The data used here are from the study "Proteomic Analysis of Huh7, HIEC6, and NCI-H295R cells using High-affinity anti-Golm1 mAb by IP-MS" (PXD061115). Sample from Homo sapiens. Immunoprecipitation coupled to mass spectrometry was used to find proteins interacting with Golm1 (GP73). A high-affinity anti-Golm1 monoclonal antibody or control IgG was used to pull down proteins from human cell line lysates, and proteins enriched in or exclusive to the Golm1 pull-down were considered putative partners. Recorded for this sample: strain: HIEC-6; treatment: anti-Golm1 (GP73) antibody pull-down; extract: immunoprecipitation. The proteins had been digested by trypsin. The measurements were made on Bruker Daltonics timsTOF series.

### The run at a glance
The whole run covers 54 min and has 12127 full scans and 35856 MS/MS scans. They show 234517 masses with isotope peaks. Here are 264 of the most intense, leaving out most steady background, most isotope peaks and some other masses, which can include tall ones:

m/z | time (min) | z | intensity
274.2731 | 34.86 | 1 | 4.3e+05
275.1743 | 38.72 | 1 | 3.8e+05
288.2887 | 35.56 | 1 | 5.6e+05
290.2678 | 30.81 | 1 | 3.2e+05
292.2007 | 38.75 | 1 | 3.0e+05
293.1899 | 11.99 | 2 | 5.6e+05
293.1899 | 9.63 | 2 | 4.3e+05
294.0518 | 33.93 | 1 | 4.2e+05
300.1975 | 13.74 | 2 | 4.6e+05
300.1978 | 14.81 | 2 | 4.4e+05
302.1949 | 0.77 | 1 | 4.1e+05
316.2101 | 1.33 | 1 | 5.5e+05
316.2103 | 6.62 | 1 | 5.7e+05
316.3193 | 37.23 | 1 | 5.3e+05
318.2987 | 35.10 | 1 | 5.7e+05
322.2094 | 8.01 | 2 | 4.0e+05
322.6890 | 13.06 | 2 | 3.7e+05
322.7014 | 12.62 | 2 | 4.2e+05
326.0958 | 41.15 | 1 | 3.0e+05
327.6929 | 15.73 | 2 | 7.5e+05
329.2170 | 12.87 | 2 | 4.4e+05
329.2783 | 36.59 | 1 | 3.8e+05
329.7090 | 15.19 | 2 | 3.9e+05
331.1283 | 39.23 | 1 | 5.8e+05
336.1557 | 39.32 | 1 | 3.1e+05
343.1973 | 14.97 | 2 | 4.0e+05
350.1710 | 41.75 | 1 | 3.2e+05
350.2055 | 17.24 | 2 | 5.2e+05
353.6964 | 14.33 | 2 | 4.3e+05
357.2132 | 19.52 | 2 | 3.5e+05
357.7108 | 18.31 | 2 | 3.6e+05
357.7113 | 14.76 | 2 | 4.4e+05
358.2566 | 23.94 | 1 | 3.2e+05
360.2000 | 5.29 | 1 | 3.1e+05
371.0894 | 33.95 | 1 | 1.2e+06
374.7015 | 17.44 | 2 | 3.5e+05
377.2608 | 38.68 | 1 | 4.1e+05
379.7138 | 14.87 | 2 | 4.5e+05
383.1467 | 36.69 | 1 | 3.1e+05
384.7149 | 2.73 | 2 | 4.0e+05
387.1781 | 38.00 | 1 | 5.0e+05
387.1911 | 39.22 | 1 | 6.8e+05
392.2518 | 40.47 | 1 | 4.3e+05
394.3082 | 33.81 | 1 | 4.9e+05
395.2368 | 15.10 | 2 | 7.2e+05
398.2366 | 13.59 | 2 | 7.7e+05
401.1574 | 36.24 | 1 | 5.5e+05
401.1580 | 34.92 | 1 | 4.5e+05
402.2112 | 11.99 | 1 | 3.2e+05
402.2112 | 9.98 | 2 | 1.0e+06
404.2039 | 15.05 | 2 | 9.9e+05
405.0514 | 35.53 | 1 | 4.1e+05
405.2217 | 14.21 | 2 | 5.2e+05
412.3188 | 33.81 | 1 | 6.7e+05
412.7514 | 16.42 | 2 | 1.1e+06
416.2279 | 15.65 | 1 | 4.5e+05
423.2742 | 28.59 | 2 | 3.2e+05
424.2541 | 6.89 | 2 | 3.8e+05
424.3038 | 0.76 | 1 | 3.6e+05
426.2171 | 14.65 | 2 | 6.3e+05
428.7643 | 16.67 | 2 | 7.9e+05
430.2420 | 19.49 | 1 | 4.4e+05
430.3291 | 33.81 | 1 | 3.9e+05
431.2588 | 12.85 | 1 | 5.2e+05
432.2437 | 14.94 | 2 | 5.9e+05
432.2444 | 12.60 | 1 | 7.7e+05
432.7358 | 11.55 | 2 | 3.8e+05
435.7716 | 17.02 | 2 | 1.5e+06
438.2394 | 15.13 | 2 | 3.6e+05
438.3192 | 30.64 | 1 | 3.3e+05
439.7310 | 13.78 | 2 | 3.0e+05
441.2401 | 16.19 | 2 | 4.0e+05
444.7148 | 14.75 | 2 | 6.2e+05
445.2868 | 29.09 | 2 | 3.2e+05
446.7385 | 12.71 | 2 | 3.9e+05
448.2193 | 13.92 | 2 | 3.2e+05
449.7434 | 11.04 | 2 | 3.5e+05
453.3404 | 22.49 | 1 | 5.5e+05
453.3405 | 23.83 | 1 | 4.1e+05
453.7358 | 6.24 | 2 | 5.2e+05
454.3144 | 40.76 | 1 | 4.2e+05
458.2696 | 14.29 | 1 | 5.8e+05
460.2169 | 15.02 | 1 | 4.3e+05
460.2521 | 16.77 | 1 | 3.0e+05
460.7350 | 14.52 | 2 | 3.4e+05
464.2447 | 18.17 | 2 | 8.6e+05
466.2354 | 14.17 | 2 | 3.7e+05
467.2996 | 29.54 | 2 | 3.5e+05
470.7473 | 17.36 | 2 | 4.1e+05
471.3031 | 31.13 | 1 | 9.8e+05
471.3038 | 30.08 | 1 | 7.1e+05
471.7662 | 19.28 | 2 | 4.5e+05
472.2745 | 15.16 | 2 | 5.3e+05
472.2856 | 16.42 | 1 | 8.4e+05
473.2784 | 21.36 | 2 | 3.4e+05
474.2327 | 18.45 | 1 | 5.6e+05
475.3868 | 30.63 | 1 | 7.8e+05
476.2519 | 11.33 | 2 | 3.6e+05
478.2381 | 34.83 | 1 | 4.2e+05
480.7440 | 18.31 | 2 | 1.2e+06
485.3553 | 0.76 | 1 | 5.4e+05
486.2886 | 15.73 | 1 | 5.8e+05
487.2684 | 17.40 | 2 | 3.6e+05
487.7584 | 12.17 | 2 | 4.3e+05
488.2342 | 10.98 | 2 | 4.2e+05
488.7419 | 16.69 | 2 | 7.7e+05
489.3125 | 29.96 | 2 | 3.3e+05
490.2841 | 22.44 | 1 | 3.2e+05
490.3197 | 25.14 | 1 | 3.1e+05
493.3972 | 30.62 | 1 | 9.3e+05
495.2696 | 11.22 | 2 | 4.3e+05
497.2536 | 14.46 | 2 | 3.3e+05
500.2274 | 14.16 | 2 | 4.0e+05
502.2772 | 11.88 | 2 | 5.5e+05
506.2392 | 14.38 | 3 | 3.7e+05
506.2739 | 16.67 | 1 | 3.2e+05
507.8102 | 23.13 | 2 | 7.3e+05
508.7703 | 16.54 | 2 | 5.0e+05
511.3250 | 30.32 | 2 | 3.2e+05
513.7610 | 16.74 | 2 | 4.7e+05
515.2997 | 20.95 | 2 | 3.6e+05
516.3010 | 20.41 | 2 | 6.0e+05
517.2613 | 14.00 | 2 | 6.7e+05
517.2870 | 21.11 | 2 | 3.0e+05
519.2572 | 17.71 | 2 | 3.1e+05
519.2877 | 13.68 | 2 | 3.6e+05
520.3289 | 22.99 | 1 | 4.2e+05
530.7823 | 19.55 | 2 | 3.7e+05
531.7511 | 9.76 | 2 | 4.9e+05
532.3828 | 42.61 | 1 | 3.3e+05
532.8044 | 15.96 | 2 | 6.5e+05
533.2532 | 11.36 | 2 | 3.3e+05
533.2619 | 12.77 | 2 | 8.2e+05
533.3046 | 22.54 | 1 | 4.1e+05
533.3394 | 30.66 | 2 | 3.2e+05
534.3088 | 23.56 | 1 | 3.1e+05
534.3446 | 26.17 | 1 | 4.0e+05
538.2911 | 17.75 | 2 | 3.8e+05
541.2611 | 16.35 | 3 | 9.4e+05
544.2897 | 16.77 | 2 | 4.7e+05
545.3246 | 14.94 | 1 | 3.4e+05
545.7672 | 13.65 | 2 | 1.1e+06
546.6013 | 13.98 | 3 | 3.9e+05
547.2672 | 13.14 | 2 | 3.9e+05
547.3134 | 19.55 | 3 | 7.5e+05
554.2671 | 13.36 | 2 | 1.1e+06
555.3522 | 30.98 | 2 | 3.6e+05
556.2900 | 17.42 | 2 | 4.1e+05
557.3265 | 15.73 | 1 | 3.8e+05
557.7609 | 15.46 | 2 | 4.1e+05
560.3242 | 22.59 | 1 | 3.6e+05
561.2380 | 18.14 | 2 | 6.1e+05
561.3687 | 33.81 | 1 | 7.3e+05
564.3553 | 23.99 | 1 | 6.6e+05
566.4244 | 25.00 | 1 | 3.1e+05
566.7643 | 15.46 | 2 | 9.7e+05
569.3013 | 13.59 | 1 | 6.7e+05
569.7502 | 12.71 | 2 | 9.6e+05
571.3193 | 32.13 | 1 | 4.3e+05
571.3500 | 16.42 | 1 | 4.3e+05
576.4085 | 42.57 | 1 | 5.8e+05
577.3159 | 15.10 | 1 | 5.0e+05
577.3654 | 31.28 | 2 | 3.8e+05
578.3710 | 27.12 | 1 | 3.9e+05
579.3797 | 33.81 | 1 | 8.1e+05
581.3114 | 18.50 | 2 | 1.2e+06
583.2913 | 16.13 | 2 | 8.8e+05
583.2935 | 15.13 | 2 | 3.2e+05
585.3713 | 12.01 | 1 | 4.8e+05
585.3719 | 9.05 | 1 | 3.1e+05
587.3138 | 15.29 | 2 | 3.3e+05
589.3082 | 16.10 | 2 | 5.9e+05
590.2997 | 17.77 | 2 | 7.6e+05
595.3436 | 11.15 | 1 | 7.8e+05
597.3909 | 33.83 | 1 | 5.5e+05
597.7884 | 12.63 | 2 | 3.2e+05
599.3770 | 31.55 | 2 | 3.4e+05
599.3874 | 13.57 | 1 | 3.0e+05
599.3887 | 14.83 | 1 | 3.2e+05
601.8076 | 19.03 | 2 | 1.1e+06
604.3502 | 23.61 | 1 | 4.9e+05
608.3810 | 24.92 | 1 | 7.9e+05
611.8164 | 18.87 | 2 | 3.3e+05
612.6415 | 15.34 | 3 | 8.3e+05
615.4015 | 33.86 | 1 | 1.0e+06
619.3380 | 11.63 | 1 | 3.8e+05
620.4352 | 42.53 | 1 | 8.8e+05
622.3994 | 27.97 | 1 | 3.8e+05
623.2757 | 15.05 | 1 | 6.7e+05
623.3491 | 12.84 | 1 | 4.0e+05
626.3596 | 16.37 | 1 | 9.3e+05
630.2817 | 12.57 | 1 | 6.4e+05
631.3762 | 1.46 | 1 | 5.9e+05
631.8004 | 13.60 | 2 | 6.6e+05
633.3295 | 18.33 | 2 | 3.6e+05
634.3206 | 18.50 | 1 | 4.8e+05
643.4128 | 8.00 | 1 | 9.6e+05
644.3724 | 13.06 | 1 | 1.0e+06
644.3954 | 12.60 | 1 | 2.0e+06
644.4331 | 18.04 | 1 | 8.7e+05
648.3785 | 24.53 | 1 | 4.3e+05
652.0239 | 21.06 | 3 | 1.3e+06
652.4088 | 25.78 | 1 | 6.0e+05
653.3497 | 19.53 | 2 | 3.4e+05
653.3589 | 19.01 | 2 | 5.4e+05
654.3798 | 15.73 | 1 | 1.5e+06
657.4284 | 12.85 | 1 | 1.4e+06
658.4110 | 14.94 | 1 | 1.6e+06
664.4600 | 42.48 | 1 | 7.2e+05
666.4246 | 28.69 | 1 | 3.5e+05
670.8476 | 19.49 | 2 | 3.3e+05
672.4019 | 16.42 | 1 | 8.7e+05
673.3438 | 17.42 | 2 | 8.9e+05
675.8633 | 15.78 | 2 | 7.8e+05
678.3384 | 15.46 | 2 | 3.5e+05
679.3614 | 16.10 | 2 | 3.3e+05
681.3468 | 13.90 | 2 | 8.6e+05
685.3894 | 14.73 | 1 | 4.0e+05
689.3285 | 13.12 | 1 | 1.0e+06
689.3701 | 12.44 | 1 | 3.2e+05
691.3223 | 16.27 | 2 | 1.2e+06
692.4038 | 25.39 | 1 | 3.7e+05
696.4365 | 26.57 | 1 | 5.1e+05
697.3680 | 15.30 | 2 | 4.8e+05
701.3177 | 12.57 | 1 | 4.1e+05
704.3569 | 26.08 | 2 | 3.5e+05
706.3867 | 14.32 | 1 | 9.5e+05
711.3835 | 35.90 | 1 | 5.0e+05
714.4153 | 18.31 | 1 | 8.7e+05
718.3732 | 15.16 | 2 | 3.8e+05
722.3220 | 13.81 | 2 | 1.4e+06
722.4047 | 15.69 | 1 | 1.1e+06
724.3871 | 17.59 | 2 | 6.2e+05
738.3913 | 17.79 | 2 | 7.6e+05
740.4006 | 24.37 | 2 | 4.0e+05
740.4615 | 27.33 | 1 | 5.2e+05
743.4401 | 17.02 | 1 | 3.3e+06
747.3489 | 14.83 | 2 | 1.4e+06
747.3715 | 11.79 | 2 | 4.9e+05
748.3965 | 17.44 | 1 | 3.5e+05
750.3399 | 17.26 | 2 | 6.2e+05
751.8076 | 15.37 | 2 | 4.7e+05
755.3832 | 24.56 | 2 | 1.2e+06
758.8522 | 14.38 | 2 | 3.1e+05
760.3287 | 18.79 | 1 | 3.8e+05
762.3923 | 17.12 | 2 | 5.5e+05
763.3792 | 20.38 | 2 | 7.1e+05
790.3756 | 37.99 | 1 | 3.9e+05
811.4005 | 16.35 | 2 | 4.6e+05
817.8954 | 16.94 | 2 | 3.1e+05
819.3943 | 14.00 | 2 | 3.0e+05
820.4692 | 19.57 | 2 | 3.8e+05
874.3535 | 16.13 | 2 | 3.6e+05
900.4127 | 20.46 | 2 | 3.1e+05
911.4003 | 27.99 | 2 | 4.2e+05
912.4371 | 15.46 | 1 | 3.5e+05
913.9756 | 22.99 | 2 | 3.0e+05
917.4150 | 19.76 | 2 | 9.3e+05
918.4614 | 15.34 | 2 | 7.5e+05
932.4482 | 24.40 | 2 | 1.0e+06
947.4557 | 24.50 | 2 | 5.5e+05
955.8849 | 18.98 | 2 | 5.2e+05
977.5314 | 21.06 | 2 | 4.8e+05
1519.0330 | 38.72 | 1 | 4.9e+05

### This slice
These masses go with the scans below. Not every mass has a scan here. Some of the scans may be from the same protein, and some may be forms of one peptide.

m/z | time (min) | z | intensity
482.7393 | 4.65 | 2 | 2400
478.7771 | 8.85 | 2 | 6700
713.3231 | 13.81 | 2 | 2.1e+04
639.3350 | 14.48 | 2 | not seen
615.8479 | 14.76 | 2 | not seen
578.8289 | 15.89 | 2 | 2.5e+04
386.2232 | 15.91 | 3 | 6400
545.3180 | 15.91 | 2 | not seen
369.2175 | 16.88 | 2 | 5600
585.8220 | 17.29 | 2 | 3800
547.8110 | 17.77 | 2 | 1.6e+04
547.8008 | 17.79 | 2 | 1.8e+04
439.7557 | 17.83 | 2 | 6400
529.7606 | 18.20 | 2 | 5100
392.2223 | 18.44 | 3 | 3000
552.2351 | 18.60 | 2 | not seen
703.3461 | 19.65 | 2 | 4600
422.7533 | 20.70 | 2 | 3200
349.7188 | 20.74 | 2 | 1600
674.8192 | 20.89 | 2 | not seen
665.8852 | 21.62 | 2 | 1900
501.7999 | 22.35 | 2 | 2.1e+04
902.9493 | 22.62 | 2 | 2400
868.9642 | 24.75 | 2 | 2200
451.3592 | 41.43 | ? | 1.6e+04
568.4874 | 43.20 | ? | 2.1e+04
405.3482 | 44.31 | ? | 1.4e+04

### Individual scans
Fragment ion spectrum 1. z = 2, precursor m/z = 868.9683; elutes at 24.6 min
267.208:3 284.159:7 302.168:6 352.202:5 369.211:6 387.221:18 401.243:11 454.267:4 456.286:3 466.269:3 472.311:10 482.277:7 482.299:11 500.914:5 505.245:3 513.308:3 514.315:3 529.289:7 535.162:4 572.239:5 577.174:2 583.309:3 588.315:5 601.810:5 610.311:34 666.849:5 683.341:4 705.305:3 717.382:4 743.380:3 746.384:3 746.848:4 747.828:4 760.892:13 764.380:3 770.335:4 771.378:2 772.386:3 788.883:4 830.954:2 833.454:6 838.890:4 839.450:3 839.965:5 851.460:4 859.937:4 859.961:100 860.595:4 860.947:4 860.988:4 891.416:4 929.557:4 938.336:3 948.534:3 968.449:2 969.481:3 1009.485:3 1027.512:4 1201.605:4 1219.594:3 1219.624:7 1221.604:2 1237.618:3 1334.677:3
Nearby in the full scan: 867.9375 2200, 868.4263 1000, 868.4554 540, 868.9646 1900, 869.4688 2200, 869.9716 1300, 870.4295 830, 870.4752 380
Interpretation: no confident match

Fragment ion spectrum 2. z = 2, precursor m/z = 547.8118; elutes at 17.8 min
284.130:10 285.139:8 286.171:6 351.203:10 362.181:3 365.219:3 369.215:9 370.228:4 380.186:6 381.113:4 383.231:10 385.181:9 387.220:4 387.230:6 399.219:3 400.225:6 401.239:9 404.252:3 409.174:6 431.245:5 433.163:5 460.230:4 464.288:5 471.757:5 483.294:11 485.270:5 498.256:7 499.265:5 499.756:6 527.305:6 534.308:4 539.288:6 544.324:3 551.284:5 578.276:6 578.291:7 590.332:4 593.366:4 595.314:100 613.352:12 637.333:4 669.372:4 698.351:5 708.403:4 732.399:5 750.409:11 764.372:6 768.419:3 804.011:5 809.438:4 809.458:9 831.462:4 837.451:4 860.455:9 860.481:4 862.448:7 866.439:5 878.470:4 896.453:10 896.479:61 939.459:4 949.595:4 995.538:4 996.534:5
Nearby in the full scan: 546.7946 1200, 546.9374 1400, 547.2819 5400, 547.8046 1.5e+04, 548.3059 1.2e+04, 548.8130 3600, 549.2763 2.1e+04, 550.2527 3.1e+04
Interpretation: VVSTLPITHQ
Probability correct: 99%
Peaks accounted for: 284.13: y2, 385.18: y3, 498.26: y4, 595.31: y5, 708.40: y6, 809.46: y7, 896.48: y8, 995.54: y9, 286.17: b3, 387.22: b4, 578.29: y5-NH3, 878.47: y8-H2O, 369.22: b4-H2O, 539.29: parent-NH3++, 399.22: internal-STLP, 996.53: y9 iso1

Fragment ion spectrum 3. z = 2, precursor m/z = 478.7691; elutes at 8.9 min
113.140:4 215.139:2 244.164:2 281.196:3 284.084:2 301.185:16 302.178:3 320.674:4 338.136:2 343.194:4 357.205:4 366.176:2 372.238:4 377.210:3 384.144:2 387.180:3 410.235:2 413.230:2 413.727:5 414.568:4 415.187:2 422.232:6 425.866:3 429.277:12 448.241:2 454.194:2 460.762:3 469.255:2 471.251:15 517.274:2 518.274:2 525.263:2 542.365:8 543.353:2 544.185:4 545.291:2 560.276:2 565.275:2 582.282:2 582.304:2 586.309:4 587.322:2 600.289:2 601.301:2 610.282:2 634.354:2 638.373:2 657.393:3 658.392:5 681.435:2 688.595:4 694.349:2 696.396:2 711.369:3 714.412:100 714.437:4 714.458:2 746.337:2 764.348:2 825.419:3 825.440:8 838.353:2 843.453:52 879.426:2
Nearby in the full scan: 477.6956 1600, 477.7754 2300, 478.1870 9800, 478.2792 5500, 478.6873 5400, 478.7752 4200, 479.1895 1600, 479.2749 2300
Interpretation: LEGDLKGPK
Probability correct: 50%
Alternative assignments: IEGDLKGPK, probability 50%
Mass alone cannot separate the I and L versions.
Peaks accounted for (best match): 244.16: y2, 301.19: y3, 429.28: y4, 542.37: y5, 657.39: y6, 714.41: y7, 843.45: y8, 422.23: y8++, 415.19: b4, 696.40: y7-H2O, 825.44: y8-H2O, 413.23: y8-H2O++, 215.14: a2

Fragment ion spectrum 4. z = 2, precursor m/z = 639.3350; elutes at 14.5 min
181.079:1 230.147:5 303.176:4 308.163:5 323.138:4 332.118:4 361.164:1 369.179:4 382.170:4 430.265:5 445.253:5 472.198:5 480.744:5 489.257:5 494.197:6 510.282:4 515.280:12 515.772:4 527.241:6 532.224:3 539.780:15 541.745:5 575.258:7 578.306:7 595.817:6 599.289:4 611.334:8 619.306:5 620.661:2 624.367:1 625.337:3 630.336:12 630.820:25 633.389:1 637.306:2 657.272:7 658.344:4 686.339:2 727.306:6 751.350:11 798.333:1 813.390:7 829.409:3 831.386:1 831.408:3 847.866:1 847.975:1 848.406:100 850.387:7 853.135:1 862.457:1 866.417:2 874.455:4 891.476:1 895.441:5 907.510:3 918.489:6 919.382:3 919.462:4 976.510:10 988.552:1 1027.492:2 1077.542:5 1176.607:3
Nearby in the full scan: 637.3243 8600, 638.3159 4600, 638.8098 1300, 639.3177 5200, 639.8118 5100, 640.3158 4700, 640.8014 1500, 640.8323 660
Interpretation: TVTKPNPSFMR
Probability correct: 99%
Peaks accounted for: 637.31: y5, 751.35: y6, 848.41: y7, 976.51: y8, 1077.54: y9, 1176.61: y10, 430.27: b4, 619.31: y5-H2O, 831.39: y7-NH3, 510.28: b5-NH3, 630.34: parent-H2O++, 630.82: parent-NH3++, 230.15: internal-TK

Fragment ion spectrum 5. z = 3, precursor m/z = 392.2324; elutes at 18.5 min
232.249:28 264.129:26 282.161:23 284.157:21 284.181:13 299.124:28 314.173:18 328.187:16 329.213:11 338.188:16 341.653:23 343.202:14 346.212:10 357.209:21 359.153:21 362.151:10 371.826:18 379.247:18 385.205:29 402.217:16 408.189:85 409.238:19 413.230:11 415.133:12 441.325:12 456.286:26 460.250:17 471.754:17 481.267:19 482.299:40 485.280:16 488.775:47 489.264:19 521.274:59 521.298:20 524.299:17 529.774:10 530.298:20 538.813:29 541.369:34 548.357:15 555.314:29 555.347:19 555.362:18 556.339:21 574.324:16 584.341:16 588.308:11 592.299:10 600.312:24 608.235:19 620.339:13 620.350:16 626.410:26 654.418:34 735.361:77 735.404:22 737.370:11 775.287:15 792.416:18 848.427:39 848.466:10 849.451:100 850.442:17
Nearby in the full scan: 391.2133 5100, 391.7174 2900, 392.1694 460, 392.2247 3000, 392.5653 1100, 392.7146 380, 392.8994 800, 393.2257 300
Interpretation: VVKLDVLC[+57.0215]TK
Probability correct: 99%
Peaks accounted for: 408.19: y3, 521.27: y4, 620.34: y5, 735.36: y6, 488.78: y8++, 555.35: b5, 654.42: b6, 328.19: internal-LDV, 357.21: internal-KLD

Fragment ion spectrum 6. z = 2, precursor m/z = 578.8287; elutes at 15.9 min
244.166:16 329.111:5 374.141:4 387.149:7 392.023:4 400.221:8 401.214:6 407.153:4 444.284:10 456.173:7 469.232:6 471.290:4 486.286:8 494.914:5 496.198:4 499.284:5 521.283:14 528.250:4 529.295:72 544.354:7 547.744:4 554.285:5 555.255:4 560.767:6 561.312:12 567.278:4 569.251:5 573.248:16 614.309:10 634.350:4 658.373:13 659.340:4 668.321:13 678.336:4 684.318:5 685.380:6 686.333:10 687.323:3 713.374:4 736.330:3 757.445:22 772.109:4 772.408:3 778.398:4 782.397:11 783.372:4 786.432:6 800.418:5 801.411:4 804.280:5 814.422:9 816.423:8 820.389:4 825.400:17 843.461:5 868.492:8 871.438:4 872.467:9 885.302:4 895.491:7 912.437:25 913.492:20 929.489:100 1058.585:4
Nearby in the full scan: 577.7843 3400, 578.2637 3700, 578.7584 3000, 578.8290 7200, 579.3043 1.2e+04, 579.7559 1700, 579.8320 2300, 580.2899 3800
Interpretation: VKGDVDVSLPK
Probability correct: 99%
Peaks accounted for: 244.17: y2, 444.28: y4, 658.37: y6, 757.45: y7, 872.47: y8, 929.49: y9, 529.30: y10++, 400.22: b4, 499.28: b5, 614.31: b6, 713.37: b7, 800.42: b8, 913.49: b9, 782.40: b8-H2O, 783.37: b8-NH3, 895.49: b9-H2O, 471.29: a5, 685.38: a7, 387.15: internal-GDVD

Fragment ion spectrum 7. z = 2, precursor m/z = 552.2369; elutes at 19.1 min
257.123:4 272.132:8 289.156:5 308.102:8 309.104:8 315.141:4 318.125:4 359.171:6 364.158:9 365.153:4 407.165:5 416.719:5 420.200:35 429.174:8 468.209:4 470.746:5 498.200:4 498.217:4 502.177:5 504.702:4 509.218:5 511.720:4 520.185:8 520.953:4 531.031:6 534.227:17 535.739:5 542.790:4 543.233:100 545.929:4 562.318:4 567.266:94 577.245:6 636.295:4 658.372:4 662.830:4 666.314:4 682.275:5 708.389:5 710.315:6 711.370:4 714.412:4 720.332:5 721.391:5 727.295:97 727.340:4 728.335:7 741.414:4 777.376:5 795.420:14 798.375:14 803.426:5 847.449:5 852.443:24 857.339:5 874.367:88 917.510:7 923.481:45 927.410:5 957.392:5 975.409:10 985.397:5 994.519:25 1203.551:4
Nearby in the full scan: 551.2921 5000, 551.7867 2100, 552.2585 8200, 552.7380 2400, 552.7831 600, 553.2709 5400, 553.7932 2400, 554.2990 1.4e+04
Interpretation: QTFC[+57.0215]FMNR
Probability correct: 99%
Peaks accounted for: 289.16: y2, 420.20: y3, 567.27: y4, 727.30: y5, 874.37: y6, 975.41: y7, 272.13: y2-NH3, 857.34: y6-NH3, 429.17: y6-NH3++, 957.39: y7-H2O, 359.17: b3-H2O, 520.19: b4-NH3, 543.23: parent-H2O++, 308.10: internal-FC[+57.0215]

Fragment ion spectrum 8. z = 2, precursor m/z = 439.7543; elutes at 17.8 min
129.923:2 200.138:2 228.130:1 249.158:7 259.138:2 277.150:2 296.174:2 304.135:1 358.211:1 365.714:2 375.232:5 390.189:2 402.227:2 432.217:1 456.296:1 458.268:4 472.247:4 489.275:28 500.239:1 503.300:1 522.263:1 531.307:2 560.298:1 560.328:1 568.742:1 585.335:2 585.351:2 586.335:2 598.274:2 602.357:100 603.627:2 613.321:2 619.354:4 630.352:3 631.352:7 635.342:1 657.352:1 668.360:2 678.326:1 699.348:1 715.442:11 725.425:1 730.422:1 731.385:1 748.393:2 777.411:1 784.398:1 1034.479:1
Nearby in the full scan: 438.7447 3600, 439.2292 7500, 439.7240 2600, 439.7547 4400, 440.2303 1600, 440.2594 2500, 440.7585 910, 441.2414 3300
Interpretation: YILNVTR
Probability correct: 98%
Peaks accounted for: 375.23: y3, 489.28: y4, 602.36: y5, 715.44: y6, 277.15: b2, 259.14: y2-NH3, 358.21: y3-NH3, 472.25: y4-NH3, 585.34: b5-H2O, 249.16: a2

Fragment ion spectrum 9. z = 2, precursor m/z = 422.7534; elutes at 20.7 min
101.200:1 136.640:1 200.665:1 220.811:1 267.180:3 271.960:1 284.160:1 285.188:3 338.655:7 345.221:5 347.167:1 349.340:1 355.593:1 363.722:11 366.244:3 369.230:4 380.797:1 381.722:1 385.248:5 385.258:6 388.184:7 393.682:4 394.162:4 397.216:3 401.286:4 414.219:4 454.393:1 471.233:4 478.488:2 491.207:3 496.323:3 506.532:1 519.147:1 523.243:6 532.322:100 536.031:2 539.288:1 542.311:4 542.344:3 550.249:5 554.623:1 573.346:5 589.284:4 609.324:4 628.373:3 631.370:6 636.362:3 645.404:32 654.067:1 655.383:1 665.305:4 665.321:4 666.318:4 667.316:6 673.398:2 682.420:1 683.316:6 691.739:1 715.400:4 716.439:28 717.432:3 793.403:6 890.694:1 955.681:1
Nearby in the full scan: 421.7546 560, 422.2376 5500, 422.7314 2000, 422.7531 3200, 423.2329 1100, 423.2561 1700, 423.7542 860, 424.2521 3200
Interpretation: GAALFLPR
Probability correct: 99%
Peaks accounted for: 385.26: y3, 532.32: y4, 645.40: y5, 716.44: y6, 573.35: b6, 628.37: y5-NH3

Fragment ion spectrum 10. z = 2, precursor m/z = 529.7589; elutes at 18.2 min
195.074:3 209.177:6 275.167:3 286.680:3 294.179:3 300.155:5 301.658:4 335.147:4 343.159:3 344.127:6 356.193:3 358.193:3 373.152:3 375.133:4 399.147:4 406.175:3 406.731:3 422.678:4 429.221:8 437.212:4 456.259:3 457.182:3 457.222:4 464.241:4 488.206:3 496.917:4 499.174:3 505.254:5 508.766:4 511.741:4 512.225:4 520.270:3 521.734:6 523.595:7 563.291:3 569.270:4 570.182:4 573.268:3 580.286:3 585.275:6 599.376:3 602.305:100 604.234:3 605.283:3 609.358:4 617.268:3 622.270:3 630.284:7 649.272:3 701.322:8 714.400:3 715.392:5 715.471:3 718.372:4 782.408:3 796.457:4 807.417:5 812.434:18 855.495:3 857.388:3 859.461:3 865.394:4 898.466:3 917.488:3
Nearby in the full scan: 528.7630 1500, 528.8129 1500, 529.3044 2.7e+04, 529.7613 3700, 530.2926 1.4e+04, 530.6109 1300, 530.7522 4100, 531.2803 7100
Interpretation: MDPLPVAC[+57.0215]R
Probability correct: 99%
Peaks accounted for: 335.15: y2, 505.25: y4, 602.31: y5, 301.66: y5++, 715.39: y6, 358.19: y6++, 812.43: y7, 406.73: y7++, 464.24: y8++, 344.13: b3, 585.28: y5-NH3

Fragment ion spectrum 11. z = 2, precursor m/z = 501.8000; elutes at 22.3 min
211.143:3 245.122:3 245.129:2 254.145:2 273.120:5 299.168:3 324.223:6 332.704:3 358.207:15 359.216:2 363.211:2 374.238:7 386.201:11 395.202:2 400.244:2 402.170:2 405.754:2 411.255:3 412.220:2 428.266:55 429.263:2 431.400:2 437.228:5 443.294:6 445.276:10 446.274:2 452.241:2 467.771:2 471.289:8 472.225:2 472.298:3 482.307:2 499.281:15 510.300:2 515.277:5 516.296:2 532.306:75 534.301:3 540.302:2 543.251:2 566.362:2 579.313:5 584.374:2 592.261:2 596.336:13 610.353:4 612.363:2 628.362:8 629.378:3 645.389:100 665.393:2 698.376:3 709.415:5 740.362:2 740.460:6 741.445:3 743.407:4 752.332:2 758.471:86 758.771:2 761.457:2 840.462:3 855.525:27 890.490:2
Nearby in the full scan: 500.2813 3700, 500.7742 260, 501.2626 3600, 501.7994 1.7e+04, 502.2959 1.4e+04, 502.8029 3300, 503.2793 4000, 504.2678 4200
Interpretation: FPILSANIK
Probability correct: 99%
Peaks accounted for: 374.24: y3, 445.28: y4, 532.31: y5, 645.39: y6, 758.47: y7, 855.53: y8, 428.27: y8++, 245.13: b2, 358.21: b3, 471.29: b4, 743.41: b7, 515.28: y5-NH3, 628.36: y6-NH3, 740.46: y7-H2O, 741.45: y7-NH3, 211.14: internal-PI, 273.12: internal-SAN, 299.17: internal-ANI, 386.20: internal-LSAN, 411.26: internal-PILS, 596.34: internal-PILSAN

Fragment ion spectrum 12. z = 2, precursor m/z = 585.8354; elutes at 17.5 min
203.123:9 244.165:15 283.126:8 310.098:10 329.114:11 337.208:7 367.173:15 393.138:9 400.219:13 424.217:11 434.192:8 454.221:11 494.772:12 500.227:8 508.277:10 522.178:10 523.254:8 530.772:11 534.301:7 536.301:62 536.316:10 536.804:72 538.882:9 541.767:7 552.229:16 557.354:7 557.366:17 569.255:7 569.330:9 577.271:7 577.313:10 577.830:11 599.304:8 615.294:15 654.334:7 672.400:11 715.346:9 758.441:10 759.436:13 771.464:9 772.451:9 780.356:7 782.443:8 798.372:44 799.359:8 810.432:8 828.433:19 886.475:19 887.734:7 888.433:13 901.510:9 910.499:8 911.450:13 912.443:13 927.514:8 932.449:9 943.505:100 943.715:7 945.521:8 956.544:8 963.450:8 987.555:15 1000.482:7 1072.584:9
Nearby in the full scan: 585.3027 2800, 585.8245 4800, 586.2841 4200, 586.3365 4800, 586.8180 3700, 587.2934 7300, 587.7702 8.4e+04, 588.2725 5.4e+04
Interpretation: unassigned

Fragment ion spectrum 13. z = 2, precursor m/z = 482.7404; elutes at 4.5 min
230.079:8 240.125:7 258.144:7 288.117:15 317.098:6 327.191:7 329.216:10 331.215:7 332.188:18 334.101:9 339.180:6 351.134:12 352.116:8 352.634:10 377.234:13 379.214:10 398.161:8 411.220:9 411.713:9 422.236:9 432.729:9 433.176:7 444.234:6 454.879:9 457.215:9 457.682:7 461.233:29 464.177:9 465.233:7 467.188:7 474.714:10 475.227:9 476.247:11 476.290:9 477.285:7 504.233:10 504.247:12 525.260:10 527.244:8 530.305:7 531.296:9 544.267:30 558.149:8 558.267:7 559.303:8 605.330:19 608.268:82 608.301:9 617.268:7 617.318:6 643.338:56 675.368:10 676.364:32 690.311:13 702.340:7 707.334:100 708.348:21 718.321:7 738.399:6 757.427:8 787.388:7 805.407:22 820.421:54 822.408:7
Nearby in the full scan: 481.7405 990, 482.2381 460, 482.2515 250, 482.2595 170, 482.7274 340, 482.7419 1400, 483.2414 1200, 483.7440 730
Interpretation: GSLVM[+15.9949]EGQK
Probability correct: 99%
Peaks accounted for: 332.19: y3, 461.23: y4, 608.27: y5, 707.33: y6, 820.42: y7, 258.14: b3, 504.25: b5, 690.31: b7, 544.27: y5-CH4SO, 643.34: y6-CH4SO, 433.18: internal-VM[+15.9949]EG

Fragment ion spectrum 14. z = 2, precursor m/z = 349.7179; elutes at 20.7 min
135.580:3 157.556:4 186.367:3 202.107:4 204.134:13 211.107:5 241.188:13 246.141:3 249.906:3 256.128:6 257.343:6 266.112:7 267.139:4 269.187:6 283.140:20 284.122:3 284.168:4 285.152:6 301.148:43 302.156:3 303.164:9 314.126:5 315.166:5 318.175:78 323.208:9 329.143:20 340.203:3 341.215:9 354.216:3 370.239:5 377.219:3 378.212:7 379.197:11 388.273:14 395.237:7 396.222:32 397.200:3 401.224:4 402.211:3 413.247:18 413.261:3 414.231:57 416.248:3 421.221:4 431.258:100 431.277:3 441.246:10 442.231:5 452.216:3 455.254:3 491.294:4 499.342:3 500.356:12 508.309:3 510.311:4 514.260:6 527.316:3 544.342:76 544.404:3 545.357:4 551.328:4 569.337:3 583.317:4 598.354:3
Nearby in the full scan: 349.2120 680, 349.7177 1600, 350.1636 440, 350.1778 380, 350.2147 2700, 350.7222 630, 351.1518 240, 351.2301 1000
Interpretation: none found

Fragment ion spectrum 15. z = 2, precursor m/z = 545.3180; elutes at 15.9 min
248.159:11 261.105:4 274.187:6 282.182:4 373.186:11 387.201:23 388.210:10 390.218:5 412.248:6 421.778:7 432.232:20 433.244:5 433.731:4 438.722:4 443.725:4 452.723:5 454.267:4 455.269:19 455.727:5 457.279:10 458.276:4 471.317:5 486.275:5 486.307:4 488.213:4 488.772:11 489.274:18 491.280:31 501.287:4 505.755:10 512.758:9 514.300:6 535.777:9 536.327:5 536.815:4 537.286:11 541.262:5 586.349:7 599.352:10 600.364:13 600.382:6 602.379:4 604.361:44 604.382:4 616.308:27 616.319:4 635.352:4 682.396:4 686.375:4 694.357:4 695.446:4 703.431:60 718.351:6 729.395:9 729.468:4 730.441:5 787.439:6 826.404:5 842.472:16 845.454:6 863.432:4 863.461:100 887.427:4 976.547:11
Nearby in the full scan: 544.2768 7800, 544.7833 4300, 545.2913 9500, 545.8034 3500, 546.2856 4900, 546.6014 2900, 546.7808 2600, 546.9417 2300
Interpretation: LLC[+57.0215]VIKDTK
Probability correct: 99%
Peaks accounted for: 248.16: y2, 491.28: y4, 604.36: y5, 703.43: y6, 863.46: y7, 432.23: y7++, 976.55: y8, 488.77: y8++, 387.20: b3, 486.28: b4, 599.35: b5, 842.47: b7, 586.35: y5-H2O, 845.45: y7-H2O, 458.28: a4, 373.19: internal-LC[+57.0215]V

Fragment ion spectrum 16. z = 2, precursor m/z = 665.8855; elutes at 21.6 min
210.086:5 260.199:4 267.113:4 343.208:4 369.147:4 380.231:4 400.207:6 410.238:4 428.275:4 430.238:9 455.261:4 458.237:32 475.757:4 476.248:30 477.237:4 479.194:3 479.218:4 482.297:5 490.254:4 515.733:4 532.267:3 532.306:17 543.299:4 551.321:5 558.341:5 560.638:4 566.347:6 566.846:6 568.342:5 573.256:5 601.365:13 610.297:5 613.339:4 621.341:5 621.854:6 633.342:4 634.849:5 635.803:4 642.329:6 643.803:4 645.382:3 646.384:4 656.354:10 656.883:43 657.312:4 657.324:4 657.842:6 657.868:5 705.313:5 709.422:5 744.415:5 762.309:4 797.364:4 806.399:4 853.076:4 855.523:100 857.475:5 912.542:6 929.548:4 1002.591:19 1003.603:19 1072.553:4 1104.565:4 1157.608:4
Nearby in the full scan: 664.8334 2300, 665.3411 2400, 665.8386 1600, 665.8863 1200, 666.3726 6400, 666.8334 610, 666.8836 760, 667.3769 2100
Relative to scan 11, the neutral mass is about 328.17 Da heavier. Shared peaks include that scan's y5, y6 and y8.
Interpretation: EAKFPILSANIK
Probability correct: 99%
Peaks accounted for: 260.20: y2, 532.31: y5, 645.38: y6, 855.52: y8, 1002.59: y9, 601.37: y11++, 476.25: b4, 458.24: b4-H2O, 656.88: parent-H2O++, 482.30: internal-PILSA, 1003.60: y9 iso1

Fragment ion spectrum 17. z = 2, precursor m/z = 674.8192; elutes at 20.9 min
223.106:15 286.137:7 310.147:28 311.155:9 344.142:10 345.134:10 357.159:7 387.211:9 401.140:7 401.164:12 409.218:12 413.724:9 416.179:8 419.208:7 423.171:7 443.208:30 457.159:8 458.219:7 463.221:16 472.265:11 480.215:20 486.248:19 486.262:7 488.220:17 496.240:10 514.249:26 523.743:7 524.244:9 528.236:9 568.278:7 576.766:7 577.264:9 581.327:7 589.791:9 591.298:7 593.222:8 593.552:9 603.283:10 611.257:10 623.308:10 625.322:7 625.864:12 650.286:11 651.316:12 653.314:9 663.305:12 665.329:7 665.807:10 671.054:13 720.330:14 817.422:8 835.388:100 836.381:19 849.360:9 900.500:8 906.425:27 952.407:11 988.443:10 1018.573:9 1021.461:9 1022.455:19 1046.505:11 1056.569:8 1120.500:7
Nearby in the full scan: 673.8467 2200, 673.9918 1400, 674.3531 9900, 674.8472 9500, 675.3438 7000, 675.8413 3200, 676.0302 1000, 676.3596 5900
Interpretation: VDIDAPDVDVHGP
Probability correct: 99%
Peaks accounted for: 310.15: y3, 409.22: y4, 524.24: y5, 623.31: y6, 835.39: y8, 906.43: y9, 1021.46: y10, 443.21: b4, 514.25: b5, 720.33: y7-H2O, 496.24: b5-H2O, 665.81: parent-H2O++, 344.14: internal-DID, 663.31: internal-PDVDVH

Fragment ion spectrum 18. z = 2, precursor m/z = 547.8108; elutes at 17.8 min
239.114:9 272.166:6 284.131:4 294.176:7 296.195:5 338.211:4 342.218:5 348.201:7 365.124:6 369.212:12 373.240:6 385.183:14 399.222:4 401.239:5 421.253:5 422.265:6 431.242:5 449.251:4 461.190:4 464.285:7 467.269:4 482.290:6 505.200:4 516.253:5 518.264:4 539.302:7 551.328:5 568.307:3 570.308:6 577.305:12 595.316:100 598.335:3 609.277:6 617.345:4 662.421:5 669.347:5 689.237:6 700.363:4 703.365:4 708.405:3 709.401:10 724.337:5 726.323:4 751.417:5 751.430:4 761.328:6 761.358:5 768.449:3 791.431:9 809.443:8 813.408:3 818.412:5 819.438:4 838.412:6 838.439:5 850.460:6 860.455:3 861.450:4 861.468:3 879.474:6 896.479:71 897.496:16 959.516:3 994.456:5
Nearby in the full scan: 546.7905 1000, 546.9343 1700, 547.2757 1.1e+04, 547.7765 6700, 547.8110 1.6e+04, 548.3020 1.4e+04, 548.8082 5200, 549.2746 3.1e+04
Same precursor as scan 2 and at about the same time. Shared peaks include scan 2's y2, y3, y5, y6, y7 and y8.
Interpretation: VVSTLPITHQ
Probability correct: 99%
Peaks accounted for: 284.13: y2, 385.18: y3, 595.32: y5, 708.41: y6, 809.44: y7, 896.48: y8, 577.31: y5-H2O, 791.43: y7-H2O, 879.47: y8-NH3, 369.21: b4-H2O, 482.29: b5-H2O, 539.30: parent-NH3++, 239.11: internal-TH, 399.22: internal-STLP, 401.24: internal-VSTL, 449.25: internal-PITH

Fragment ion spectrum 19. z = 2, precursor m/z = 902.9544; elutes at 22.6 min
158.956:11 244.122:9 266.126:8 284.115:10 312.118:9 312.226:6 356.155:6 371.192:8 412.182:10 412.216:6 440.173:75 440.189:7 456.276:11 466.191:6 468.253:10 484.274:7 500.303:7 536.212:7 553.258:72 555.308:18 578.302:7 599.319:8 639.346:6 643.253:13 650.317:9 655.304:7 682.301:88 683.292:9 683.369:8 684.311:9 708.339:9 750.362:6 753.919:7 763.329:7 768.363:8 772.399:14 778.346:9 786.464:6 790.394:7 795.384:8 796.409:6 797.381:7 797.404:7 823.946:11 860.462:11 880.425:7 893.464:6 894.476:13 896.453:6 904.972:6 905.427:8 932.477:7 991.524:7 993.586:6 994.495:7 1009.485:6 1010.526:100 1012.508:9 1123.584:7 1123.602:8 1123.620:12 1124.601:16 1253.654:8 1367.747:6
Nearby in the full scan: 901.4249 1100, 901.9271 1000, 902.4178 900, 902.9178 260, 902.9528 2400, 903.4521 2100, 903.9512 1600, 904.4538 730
Interpretation: [-17.0265]-QEAQLELPEQQVGQPK
Probability correct: 90%
Peaks accounted for: 1010.53: y9, 1123.60: y10, 683.37: y12++, 312.12: b3, 440.17: b4, 553.26: b5, 682.30: b6, 795.38: b7, 412.22: y4-NH3, 639.35: y6-NH3, 896.45: y8-NH3, 778.35: b7-NH3, 412.18: a4, 371.19: internal-QLE, 484.27: internal-QLEL

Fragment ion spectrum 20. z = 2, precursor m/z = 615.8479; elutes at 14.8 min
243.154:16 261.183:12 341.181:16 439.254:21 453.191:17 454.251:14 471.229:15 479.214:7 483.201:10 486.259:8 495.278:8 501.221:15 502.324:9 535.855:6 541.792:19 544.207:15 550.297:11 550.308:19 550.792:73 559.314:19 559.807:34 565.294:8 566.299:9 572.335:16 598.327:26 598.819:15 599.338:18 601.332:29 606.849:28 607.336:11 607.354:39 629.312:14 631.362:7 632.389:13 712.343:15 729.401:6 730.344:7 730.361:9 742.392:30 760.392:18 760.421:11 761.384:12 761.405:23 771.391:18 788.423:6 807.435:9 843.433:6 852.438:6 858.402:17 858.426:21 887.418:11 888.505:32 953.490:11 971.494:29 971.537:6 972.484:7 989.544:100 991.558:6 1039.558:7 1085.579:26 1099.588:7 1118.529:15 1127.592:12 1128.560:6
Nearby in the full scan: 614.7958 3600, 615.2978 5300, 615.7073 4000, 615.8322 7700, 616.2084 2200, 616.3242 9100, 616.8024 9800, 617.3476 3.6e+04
Interpretation: LQTKEEELLK
Probability correct: 99%
Peaks accounted for: 502.32: y4, 631.36: y5, 760.42: y6, 888.51: y7, 989.54: y8, 495.28: y8++, 559.31: y9++, 858.43: b7, 971.49: b8, 486.26: b8++, 742.39: y6-H2O, 971.54: y8-H2O, 1099.59: y9-H2O, 550.31: y9-H2O++, 550.79: y9-NH3++, 712.34: b6-NH3, 953.49: b8-H2O, 606.85: parent-H2O++, 607.34: parent-NH3++, 501.22: internal-EEEL, 607.35: parent-H2O++ iso1

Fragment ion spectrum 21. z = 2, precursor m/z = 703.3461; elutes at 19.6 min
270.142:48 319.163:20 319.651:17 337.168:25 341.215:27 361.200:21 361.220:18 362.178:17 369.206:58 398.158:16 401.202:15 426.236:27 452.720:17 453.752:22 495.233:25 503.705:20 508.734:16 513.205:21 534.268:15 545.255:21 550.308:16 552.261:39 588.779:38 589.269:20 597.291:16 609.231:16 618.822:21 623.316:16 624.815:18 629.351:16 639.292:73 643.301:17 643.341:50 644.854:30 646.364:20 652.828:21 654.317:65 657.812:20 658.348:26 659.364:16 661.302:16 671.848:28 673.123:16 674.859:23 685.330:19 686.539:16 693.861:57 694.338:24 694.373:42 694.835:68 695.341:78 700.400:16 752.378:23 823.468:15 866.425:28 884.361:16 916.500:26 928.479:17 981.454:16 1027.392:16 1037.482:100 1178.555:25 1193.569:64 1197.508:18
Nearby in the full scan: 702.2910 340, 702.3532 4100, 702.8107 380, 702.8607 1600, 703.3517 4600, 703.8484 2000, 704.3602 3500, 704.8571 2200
Interpretation: [+26.0157]-VSGVGNNISFEEK
Probability correct: 90%
Peaks accounted for: 552.26: y4, 639.29: y5, 752.38: y6, 866.43: y7, 1037.48: y9, 1193.57: y11, 597.29: y11++, 270.14: b3, 369.21: b4, 426.24: b5, 654.32: b7, 588.78: y11-NH3++, 341.22: a4, 694.34: parent-H2O++, 694.84: parent-NH3++, 695.34: parent-NH3++ iso1

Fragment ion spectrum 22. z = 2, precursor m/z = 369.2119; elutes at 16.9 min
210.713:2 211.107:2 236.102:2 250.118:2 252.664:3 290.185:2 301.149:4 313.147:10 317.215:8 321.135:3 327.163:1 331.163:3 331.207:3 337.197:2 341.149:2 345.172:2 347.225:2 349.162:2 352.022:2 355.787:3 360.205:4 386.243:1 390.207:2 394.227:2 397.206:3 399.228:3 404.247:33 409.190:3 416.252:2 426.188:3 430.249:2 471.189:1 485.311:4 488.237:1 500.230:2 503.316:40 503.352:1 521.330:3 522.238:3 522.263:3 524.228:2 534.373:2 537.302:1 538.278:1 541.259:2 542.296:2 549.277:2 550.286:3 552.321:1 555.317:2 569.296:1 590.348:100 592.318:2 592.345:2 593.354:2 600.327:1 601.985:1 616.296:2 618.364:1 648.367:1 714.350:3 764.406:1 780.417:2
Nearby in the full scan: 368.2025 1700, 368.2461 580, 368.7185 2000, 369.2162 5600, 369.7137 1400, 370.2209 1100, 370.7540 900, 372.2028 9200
Interpretation: FSVSGLK
Probability correct: 65%
Peaks accounted for: 317.22: y3, 404.25: y4, 503.32: y5, 590.35: y6, 386.24: y4-H2O, 485.31: y5-H2O, 360.21: parent-H2O++, 331.16: internal-SVSG

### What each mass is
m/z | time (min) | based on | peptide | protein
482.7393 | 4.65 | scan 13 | GSLVM[+15.9949]EGQK | A2ML1
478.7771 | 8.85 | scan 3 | LEGDLKGPK (I or L uncertain) | AHNAK
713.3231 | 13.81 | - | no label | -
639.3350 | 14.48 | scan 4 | TVTKPNPSFMR | SSH2
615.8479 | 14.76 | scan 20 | LQTKEEELLK | AFAP1
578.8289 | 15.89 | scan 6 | VKGDVDVSLPK | AHNAK
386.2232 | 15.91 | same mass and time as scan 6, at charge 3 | VKGDVDVSLPK | AHNAK
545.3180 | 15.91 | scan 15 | LLC[+57.0215]VIKDTK | AFAP1
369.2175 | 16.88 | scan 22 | FSVSGLK (uncertain) | AHNAK (or a close relative), if the peptide is right
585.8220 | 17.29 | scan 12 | no label | -
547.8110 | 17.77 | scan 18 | VVSTLPITHQ | -
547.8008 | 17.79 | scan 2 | VVSTLPITHQ | -
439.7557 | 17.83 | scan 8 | YILNVTR | SSH2 (or a close relative)
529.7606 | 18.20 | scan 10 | MDPLPVAC[+57.0215]R | SSH2
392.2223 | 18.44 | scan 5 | VVKLDVLC[+57.0215]TK | NT5E
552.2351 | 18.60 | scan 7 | QTFC[+57.0215]FMNR | AFAP1
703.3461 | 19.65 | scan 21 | [+26.0157]-VSGVGNNISFEEK | A2ML1
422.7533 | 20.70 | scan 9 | GAALFLPR | SSH2
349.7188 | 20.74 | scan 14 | no label | -
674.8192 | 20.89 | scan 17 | VDIDAPDVDVHGP | AHNAK
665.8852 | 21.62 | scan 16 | EAKFPILSANIK | NT5E
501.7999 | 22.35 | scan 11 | FPILSANIK | NT5E
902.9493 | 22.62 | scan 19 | [-17.0265]-QEAQLELPEQQVGQPK | IVL
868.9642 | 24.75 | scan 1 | no label | -
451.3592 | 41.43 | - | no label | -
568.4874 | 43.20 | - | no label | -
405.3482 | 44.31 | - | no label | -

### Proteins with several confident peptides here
- Scans 3, 6 and 17: 3 peptides of Neuroblast differentiation-associated protein AHNAK (AHNAK, Q09666). These scans cover residues 731-743, 971-979 and 2131-2141 of its 5890 residues. Scan 22 may belong here too.
- Scans 4, 8, 9 and 10: 4 peptides of Protein phosphatase Slingshot homolog 2 (SSH2, Q76I76). These scans cover residues 46-53, 336-342, 427-437 and 1203-1211 of its 1423 residues. 1 of the peptides could also come from a close relative.
- Scans 5, 11 and 16: 3 peptides of 5'-nucleotidase (NT5E, P21589). These scans cover residues 134-145 and 469-478 of its 574 residues.
- Scans 7, 15 and 20: 3 peptides of Actin filament-associated protein 1 (AFAP1, Q8N556). These scans cover residues 172-180, 468-475 and 567-576 of its 730 residues.
- Scans 13 and 21: 2 peptides of Alpha-2-macroglobulin-like protein 1 (A2ML1, A8K2U0). These scans cover residues 98-110 and 497-505 of its 1454 residues.